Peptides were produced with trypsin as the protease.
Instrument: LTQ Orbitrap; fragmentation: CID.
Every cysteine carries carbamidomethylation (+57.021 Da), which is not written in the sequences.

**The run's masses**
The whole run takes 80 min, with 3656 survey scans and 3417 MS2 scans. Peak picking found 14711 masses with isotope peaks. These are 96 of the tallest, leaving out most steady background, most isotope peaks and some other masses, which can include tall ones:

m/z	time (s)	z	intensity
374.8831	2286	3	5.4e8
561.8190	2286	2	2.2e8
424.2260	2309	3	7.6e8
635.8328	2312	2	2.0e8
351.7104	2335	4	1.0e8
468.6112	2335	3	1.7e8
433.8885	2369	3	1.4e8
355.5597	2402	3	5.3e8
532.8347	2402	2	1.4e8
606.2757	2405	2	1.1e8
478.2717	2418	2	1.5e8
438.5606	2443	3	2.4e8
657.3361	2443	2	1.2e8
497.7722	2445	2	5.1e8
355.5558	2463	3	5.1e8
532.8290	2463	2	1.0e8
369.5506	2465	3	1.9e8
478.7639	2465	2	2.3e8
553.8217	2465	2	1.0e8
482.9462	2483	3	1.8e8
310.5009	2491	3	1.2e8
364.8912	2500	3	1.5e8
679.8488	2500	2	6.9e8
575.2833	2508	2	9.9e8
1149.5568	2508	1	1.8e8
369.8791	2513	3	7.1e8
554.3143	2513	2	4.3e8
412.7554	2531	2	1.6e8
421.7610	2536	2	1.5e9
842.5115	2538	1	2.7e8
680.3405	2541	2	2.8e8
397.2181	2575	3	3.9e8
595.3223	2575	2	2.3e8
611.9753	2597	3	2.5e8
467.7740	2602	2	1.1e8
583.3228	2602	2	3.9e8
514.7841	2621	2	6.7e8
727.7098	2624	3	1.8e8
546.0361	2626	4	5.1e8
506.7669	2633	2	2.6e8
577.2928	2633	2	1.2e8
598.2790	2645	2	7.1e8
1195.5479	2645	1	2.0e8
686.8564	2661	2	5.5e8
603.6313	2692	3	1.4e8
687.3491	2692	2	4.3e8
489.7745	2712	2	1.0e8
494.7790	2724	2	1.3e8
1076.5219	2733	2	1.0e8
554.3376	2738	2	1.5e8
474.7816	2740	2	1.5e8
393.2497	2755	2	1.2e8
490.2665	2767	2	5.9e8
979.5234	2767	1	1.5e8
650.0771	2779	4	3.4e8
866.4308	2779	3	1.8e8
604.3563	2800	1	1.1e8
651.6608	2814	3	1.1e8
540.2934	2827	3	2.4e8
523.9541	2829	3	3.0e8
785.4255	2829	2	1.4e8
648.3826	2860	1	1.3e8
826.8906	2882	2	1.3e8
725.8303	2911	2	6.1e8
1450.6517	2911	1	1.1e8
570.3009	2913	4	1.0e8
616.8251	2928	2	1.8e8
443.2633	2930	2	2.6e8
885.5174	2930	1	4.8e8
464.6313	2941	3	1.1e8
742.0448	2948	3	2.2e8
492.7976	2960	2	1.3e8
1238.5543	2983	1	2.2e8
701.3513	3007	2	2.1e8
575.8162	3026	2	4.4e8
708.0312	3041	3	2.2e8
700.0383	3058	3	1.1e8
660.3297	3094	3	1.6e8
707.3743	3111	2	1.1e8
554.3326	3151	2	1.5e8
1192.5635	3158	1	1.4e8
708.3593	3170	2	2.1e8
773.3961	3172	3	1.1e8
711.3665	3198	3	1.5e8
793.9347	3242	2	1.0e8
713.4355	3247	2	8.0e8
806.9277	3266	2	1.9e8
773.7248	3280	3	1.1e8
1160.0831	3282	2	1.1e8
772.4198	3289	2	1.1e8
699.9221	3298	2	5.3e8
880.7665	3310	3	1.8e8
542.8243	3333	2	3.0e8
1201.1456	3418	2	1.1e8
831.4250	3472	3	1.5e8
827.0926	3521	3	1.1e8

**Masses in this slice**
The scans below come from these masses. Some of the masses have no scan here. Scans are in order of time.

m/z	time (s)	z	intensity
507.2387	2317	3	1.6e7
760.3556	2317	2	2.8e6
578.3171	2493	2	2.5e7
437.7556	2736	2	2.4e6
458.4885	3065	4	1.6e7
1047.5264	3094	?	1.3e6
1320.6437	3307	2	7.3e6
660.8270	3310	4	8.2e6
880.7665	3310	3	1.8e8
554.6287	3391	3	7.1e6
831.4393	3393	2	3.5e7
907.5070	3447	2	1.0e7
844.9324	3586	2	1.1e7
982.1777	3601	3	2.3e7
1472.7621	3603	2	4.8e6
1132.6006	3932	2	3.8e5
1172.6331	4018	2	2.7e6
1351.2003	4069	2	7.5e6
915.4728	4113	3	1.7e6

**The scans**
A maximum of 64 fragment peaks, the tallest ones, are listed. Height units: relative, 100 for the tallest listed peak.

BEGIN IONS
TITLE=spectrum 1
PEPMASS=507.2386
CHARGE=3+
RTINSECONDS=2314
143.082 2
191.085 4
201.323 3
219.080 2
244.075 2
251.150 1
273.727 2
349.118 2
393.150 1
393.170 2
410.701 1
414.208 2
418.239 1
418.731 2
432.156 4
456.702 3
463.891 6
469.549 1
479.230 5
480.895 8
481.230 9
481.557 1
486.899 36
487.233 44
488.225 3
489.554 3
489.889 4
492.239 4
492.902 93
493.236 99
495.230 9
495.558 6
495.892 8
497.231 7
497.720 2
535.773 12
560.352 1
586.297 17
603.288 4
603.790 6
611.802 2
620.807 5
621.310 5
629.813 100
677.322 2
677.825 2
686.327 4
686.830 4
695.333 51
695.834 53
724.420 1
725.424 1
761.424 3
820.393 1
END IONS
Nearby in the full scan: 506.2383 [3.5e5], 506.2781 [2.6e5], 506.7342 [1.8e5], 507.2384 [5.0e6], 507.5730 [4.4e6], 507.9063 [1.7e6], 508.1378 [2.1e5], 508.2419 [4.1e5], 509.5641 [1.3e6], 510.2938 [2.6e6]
Matches: {"(+43.01)-SMSTIHYNSHATK": "85%", "none of these": "15%"}
Fragment ions:
  820.39 y7
  410.70 y7²⁺
  479.23 y8²⁺
  535.77 y9²⁺
  586.30 y10²⁺
  629.81 y11²⁺
  695.33 y12²⁺
  463.89 y12³⁺
  349.12 b3
  620.81 y11-H2O²⁺
  686.33 y12-H2O²⁺
  244.08 b2-H2O
  432.16 b4-H2O
  621.31 y11-H2O²⁺ iso1
  686.83 y12-H2O²⁺ iso1
  695.83 y12²⁺ iso1

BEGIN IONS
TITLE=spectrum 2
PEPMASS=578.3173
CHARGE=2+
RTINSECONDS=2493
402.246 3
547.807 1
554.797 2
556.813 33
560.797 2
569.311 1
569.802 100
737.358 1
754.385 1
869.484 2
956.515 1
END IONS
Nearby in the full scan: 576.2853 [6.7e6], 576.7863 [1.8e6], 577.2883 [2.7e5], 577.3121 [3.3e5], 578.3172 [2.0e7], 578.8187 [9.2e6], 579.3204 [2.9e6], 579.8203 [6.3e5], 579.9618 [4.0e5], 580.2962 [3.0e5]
Matches: {"(+43.01)-RSPQLENLR": "35%", "none of these": "65%"}
Fragment ions:
  402.25 y3
  869.48 y7
  956.52 y8
  754.39 b6
  737.36 b6-NH3
  569.31 p-H2O²⁺
  569.80 p-NH3²⁺

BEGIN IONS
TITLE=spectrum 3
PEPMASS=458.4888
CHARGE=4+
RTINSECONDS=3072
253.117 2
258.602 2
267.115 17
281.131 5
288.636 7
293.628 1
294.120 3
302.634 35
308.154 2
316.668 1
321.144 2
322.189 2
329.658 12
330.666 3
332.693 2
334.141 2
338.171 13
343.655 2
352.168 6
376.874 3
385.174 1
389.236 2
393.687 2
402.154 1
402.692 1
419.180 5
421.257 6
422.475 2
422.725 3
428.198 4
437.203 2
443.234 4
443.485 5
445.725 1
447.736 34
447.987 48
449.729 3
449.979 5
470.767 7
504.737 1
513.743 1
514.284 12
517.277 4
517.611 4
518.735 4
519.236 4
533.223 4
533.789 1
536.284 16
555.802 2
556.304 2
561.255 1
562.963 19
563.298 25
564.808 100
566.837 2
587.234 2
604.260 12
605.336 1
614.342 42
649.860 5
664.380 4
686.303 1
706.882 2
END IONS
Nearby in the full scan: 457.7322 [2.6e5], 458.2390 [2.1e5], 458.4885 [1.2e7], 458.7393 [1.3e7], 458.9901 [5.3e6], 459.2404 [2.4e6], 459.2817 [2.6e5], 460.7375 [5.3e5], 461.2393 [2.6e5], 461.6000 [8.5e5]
Matches: {"(+43.01)-THHNAVTSYLKDVFR": "60%", "none of these": "40%"}
Fragment ions:
  322.19 y2
  421.26 y3
  536.28 y4
  664.38 y5
  332.69 y5²⁺
  389.24 y6²⁺
  470.77 y7²⁺
  514.28 y8²⁺
  564.81 y9²⁺
  376.87 y9³⁺
  614.34 y10²⁺
  649.86 y11²⁺
  706.88 y12²⁺
  517.28 y13³⁺
  562.96 y14³⁺
  422.48 y14⁴⁺
  419.18 b3
  533.22 b4
  267.12 b4²⁺
  604.26 b5
  302.63 b5²⁺
  352.17 b6²⁺
  402.69 b7²⁺
  555.80 y9-H2O²⁺
  605.34 y10-H2O²⁺
  258.60 b4-NH3²⁺
  587.23 b5-NH3
  293.63 b5-H2O²⁺
  294.12 b5-NH3²⁺
  686.30 b6-NH3
  343.66 b6-NH3²⁺
  393.69 b7-H2O²⁺
  437.20 b8-H2O²⁺
  518.74 b9-H2O²⁺
  422.73 y14⁴⁺ iso1
  517.61 y13³⁺ iso1
  519.24 b9-H2O²⁺ iso1
  556.30 y9-H2O²⁺ iso1
  563.30 y14³⁺ iso1

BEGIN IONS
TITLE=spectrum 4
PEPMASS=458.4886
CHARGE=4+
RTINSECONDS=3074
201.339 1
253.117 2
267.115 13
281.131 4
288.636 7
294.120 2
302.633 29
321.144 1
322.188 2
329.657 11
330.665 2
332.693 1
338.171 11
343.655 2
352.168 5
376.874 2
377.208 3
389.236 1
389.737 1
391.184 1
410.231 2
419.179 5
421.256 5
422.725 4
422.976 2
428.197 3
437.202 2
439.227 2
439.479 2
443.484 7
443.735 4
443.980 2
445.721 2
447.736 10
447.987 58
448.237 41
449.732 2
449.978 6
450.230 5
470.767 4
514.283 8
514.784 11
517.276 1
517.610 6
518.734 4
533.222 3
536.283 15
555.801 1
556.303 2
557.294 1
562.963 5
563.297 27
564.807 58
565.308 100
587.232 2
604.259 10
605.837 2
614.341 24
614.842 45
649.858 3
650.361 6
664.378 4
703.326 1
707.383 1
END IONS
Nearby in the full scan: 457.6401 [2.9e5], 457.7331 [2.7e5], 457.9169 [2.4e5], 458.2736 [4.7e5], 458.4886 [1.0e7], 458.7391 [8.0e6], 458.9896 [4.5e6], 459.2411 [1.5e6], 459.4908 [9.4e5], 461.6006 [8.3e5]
Matches: {"(+43.01)-THHNAVTSYLKDVFR": "65%", "none of these": "35%"}
Fragment ions:
  322.19 y2
  421.26 y3
  536.28 y4
  664.38 y5
  332.69 y5²⁺
  389.24 y6²⁺
  470.77 y7²⁺
  514.28 y8²⁺
  564.81 y9²⁺
  376.87 y9³⁺
  614.34 y10²⁺
  649.86 y11²⁺
  517.28 y13³⁺
  562.96 y14³⁺
  419.18 b3
  533.22 b4
  267.12 b4²⁺
  604.26 b5
  302.63 b5²⁺
  703.33 b6
  352.17 b6²⁺
  555.80 y9-H2O²⁺
  587.23 b5-NH3
  294.12 b5-NH3²⁺
  343.66 b6-NH3²⁺
  437.20 b8-H2O²⁺
  518.73 b9-H2O²⁺
  391.18 a3
  377.21 y9³⁺ iso1
  389.74 y6²⁺ iso1

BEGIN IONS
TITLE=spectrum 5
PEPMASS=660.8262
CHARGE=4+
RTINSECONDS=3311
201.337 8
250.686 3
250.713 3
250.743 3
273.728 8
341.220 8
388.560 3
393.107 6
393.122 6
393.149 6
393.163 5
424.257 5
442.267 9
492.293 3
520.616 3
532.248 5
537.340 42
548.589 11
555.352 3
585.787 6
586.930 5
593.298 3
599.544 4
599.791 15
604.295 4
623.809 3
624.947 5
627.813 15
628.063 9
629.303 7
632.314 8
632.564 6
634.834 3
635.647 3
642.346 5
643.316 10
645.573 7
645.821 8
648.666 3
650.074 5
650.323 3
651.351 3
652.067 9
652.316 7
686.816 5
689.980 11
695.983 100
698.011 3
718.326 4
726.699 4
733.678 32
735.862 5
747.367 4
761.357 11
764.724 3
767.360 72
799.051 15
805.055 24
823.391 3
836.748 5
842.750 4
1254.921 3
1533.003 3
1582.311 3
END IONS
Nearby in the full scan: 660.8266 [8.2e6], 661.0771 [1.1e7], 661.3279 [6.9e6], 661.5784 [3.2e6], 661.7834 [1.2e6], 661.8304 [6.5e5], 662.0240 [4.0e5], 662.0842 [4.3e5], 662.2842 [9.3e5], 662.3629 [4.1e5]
Matches: {"(+43.01)-AILTLVNNDDRDSYNLHPGDAQR": "85%", "none of these": "15%"}
Fragment ions:
  643.32 y6
  585.79 y10²⁺
  629.30 y11²⁺
  686.82 y12²⁺
  548.59 y14³⁺
  586.93 y15³⁺
  624.95 y16³⁺
  695.98 y18³⁺
  733.68 y19³⁺
  767.36 y20³⁺
  805.06 y21³⁺
  842.75 y22³⁺
  632.31 y22⁴⁺
  341.22 b3
  442.27 b4
  555.35 b5
  634.83 b11²⁺
  735.86 b13²⁺
  424.26 b4-H2O
  537.34 b5-H2O
  632.56 y22⁴⁺ iso1

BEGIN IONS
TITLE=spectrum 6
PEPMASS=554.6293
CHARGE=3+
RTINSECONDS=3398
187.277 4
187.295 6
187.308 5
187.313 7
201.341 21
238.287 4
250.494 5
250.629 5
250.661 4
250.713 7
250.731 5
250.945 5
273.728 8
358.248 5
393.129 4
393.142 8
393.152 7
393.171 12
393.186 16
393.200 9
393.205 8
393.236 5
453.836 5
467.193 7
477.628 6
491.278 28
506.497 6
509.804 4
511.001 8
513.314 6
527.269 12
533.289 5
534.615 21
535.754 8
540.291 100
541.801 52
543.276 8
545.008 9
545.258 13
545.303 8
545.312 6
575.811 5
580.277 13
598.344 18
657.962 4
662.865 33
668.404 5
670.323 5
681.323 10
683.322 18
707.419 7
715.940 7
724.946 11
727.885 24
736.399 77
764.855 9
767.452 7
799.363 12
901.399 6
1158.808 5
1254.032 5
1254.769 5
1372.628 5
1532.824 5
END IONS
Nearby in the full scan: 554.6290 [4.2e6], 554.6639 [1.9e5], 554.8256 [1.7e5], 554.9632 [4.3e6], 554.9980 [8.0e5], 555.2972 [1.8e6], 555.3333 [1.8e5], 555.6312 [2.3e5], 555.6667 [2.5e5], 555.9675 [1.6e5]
Matches: {"(+43.01)-FFEITPEKNPQLR": "85%", "none of these": "15%"}
Fragment ions:
  513.31 y4
  491.28 y8²⁺
  541.80 y9²⁺
  598.34 y10²⁺
  662.87 y11²⁺
  736.40 y12²⁺
  467.19 b3
  580.28 b4
  681.32 b5
  533.29 y9-NH3²⁺
  727.89 y12-NH3²⁺

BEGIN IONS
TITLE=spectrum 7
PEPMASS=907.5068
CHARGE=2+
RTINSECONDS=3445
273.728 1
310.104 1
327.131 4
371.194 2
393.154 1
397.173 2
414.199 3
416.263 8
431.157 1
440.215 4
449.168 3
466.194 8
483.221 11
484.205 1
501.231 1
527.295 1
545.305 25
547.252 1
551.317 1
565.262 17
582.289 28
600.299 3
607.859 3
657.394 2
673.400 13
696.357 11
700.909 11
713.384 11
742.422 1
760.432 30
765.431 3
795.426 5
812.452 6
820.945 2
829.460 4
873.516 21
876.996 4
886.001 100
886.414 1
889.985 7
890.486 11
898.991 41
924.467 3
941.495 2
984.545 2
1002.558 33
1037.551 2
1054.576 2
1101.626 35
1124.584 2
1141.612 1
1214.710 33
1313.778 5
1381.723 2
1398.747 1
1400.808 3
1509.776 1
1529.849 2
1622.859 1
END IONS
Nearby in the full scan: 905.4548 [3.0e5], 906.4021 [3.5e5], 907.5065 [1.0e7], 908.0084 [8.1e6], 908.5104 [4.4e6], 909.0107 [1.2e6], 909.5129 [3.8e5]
Matches: {"(+43.01)-LQESVIVEISKEQIR": "80%", "none of these": "20%"}
Fragment ions:
  416.26 y3
  545.31 y4
  673.40 y5
  760.43 y6
  873.52 y7
  1002.56 y8
  1101.63 y9
  551.32 y9²⁺
  1214.71 y10
  607.86 y10²⁺
  1313.78 y11
  657.39 y11²⁺
  1400.81 y12
  700.91 y12²⁺
  1529.85 y13
  765.43 y13²⁺
  829.46 y14²⁺
  414.20 b3
  501.23 b4
  600.30 b5
  713.38 b6
  812.45 b7
  941.50 b8
  1054.58 b9
  1141.61 b10
  1398.75 b12
  527.30 y4-H2O
  742.42 y6-H2O
  984.55 y8-H2O
  820.95 y14-NH3²⁺
  397.17 b3-NH3
  483.22 b4-H2O
  484.21 b4-NH3
  582.29 b5-H2O
  696.36 b6-NH3
  795.43 b7-NH3
  924.47 b8-NH3
  1037.55 b9-NH3
  1124.58 b10-NH3
  1381.72 b12-NH3
  1509.78 b13-NH3
  1622.86 b14-NH3
  898.99 p-NH3²⁺
  371.19 internal EQI

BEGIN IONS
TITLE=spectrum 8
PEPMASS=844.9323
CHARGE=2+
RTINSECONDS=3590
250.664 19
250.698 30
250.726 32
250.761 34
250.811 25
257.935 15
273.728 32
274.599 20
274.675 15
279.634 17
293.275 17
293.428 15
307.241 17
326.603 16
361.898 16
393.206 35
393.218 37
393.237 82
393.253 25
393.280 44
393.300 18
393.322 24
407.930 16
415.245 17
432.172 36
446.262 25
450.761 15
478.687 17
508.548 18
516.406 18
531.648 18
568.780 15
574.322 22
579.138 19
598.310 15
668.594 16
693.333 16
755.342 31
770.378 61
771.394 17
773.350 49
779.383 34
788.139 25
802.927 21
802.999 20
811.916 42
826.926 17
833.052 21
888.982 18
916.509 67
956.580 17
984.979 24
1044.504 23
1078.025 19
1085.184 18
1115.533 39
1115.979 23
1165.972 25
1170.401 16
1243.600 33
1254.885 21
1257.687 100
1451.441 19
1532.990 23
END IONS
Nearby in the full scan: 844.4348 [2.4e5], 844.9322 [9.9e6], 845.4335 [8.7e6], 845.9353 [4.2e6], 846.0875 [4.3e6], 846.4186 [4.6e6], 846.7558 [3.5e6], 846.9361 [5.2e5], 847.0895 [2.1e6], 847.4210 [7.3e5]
Matches: {"TNDTPMIGTLAGANSLL": "80%", "none of these": "20%"}
Fragment ions:
  446.26 y4
  574.32 y6
  916.51 y10
  1257.69 y13
  432.17 b4
  773.35 b7
  1044.50 b10
  1115.53 b11
  1243.60 b13
  755.34 b7-H2O

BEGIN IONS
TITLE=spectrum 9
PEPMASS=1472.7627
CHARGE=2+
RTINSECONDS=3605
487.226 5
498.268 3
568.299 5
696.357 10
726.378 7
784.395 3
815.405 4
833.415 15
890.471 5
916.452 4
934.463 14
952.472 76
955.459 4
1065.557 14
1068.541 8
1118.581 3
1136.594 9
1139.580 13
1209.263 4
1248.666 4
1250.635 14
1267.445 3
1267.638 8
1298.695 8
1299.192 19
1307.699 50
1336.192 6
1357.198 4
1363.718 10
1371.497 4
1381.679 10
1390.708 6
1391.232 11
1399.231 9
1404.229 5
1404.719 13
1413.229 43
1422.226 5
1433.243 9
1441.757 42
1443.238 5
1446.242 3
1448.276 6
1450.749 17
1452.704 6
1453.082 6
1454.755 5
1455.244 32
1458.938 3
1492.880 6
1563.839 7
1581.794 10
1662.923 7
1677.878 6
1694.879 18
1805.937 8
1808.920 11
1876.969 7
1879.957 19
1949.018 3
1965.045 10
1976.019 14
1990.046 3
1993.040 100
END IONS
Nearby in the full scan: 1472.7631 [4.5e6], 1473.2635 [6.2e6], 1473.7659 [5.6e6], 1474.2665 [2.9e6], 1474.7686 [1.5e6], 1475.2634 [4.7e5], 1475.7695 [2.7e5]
Matches: {"TNDRPSIGNLAGANSLLNALPEEVIQHT": "99%"}
Fragment ions:
  498.27 y4
  726.38 y6
  952.47 y8
  1065.56 y9
  1136.59 y10
  1250.64 y11
  1363.72 y12
  1563.84 y14
  1677.88 y15
  1805.94 y17
  1876.97 y18
  1990.05 y19
  1307.70 y25²⁺
  1422.23 y27²⁺
  487.23 b4
  784.40 b7
  955.46 b9
  1068.54 b10
  1139.58 b11
  1267.64 b13
  1381.68 b14
  1581.79 b16
  1694.88 b17
  1808.92 b18
  1879.96 b19
  1993.04 b20
  1413.23 b27²⁺
  934.46 y8-H2O
  1118.58 y10-H2O
  1298.70 y25-H2O²⁺
  1299.19 y25-NH3²⁺
  1976.02 b20-NH3
  1336.19 b26-NH3²⁺
  1404.23 b27-H2O²⁺
  1404.72 b27-NH3²⁺
  1965.05 a20
  568.30 internal PEEVI
  696.36 internal PEEVIQ

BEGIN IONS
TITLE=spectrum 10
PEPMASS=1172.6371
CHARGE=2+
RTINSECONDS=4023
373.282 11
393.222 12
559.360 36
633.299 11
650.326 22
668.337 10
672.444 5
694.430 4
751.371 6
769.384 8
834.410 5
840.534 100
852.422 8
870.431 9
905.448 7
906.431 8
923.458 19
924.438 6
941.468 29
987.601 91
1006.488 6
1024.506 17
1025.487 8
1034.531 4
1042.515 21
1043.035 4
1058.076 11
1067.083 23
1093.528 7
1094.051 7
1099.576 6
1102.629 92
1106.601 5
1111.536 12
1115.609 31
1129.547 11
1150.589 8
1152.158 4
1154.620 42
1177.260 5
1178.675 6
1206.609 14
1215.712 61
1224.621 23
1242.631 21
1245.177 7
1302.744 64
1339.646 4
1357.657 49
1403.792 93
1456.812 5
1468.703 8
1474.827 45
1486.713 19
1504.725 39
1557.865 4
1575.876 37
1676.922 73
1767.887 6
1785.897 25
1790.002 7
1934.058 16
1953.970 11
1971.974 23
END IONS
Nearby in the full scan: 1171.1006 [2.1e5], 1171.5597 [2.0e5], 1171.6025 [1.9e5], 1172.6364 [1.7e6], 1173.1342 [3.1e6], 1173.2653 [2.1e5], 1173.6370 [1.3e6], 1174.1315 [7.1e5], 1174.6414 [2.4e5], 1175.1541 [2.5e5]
Matches: {"NPQAGSITTATSLDFPALWLLK": "99%"}
Fragment ions:
  373.28 y3
  559.36 y4
  672.44 y5
  840.53 y7
  987.60 y8
  1102.63 y9
  1215.71 y10
  1302.74 y11
  1403.79 y12
  1474.83 y13
  1575.88 y14
  1676.92 y15
  1790.00 y16
  1934.06 y18
  1067.08 y20²⁺
  1115.61 y21²⁺
  668.34 b7
  769.38 b8
  870.43 b9
  941.47 b10
  1042.52 b11
  1129.55 b12
  1242.63 b13
  1357.66 b14
  1504.73 b15
  1785.90 b18
  1971.97 b19
  1456.81 y13-H2O
  1557.87 y14-H2O
  1058.08 y20-H2O²⁺
  1106.60 y21-H2O²⁺
  650.33 b7-H2O
  751.37 b8-H2O
  852.42 b9-H2O
  923.46 b10-H2O
  924.44 b10-NH3
  1024.51 b11-H2O
  1025.49 b11-NH3
  1111.54 b12-H2O
  1224.62 b13-H2O
  1339.65 b14-H2O
  1486.71 b15-H2O
  1767.89 b18-H2O
  1953.97 b19-H2O
  694.43 internal PALWLL

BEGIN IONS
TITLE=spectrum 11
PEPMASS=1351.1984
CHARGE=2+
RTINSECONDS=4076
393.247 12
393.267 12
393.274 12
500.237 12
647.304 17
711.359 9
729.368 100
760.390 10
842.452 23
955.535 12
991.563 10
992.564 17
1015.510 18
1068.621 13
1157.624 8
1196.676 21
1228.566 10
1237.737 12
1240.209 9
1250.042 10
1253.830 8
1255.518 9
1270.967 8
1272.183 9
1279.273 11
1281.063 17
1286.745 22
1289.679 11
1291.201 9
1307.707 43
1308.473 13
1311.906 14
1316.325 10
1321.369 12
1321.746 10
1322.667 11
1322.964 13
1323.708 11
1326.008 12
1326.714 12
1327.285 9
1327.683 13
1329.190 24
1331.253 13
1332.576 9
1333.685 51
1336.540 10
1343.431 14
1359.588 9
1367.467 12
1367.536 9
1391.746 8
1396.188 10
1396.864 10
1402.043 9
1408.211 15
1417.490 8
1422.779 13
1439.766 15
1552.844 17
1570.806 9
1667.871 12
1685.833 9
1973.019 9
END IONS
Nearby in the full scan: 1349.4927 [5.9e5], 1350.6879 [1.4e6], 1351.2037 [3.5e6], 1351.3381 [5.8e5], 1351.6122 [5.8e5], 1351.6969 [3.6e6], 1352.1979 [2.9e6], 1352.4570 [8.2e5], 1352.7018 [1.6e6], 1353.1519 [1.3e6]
Matches: {"DLDIFLSIVDMNEGALLLPHFNSK": "90%"}
Fragment ions:
  729.37 y6
  842.45 y7
  955.54 y8
  1068.62 y9
  1196.68 y11
  1439.77 y13
  1570.81 y14
  1685.83 y15
  1973.02 b18
  711.36 y6-H2O
  1307.71 y12-H2O

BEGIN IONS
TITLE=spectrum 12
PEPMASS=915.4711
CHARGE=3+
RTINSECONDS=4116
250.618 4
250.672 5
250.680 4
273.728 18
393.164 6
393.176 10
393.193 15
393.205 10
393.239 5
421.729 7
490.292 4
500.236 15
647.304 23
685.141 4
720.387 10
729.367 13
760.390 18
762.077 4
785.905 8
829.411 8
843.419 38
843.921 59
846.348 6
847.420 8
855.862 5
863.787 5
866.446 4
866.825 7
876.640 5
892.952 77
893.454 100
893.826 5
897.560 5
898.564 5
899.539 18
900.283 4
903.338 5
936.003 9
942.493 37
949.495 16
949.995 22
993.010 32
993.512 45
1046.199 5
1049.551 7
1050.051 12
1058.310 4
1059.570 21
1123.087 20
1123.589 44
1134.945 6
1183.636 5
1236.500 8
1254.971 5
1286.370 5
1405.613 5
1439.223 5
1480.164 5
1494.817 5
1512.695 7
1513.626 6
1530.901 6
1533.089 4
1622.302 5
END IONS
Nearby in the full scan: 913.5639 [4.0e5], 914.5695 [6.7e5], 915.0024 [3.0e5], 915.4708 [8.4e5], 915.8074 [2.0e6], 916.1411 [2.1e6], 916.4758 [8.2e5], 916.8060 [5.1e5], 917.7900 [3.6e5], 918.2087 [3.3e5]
Matches: no confident match

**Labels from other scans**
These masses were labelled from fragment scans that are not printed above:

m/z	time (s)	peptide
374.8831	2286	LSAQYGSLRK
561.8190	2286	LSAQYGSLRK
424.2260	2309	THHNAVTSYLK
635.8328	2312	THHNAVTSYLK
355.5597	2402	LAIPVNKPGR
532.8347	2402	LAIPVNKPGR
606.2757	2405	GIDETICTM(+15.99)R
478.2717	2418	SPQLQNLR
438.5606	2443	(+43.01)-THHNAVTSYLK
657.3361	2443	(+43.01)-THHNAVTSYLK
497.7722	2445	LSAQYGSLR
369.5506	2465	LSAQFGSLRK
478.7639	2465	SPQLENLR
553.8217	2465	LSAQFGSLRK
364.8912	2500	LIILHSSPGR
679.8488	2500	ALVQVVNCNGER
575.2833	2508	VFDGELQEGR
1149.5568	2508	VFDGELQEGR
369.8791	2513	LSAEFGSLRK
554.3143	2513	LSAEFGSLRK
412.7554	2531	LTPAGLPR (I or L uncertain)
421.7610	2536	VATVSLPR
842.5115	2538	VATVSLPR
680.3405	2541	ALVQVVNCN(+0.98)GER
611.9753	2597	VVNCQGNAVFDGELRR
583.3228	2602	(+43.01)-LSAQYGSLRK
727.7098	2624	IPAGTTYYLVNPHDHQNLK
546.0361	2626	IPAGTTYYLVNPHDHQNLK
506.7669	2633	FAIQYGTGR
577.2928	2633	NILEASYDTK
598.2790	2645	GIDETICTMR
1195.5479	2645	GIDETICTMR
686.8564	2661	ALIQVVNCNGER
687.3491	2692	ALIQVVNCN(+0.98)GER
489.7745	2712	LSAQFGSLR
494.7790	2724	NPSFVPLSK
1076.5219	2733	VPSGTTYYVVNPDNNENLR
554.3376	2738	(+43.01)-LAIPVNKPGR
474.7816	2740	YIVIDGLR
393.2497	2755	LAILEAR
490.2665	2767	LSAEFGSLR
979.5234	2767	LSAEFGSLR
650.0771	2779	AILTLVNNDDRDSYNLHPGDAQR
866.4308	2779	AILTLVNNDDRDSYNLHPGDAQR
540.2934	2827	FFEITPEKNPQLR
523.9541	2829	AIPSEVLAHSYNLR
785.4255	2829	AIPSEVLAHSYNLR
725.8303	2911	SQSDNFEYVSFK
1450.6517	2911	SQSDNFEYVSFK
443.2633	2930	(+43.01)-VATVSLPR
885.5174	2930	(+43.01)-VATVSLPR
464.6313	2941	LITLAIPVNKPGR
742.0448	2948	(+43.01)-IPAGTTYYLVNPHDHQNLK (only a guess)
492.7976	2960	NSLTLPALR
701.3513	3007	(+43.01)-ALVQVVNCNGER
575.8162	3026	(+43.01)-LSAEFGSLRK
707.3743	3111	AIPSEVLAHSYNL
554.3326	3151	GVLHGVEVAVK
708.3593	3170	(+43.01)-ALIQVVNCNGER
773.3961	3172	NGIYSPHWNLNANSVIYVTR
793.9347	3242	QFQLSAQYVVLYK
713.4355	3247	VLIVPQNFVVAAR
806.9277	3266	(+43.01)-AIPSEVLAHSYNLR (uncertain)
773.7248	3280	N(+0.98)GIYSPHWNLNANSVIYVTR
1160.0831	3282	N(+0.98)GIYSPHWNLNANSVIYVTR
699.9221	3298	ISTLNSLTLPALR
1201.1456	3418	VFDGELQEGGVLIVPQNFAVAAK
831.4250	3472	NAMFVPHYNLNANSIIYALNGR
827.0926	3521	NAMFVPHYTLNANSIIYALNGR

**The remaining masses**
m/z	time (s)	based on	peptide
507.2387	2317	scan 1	(+43.01)-SMSTIHYNSHATK
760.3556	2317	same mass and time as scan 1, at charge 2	(+43.01)-SMSTIHYNSHATK
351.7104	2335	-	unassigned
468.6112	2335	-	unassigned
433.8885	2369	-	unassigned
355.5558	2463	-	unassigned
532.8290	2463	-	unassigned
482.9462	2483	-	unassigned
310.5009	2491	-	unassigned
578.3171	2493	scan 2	(+43.01)-RSPQLENLR (only a guess)
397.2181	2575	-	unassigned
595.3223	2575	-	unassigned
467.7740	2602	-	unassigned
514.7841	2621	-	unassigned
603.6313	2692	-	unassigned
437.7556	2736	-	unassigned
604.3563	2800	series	likely an ethoxylated polymer, one of a series 44.026 Da apart in neutral mass
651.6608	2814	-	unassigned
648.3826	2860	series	likely an ethoxylated polymer, one of a series 44.026 Da apart in neutral mass
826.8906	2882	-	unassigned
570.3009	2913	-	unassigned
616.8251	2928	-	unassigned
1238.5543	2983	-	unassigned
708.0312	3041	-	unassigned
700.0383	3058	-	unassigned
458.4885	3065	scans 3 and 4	(+43.01)-THHNAVTSYLKDVFR (uncertain)
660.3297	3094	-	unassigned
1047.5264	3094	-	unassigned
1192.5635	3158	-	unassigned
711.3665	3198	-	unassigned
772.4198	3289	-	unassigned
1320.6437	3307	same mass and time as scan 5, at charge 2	(+43.01)-AILTLVNNDDRDSYNLHPGDAQR
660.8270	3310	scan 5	(+43.01)-AILTLVNNDDRDSYNLHPGDAQR
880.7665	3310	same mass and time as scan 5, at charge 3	(+43.01)-AILTLVNNDDRDSYNLHPGDAQR
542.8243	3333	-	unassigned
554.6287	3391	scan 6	(+43.01)-FFEITPEKNPQLR
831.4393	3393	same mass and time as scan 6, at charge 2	(+43.01)-FFEITPEKNPQLR
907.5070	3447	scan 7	(+43.01)-LQESVIVEISKEQIR (uncertain)
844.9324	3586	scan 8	TNDTPMIGTLAGANSLL (uncertain)
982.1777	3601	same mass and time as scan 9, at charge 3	TNDRPSIGNLAGANSLLNALPEEVIQHT
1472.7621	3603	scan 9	TNDRPSIGNLAGANSLLNALPEEVIQHT
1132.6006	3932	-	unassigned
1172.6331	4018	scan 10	NPQAGSITTATSLDFPALWLLK
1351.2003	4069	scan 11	DLDIFLSIVDMNEGALLLPHFNSK
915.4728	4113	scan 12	unassigned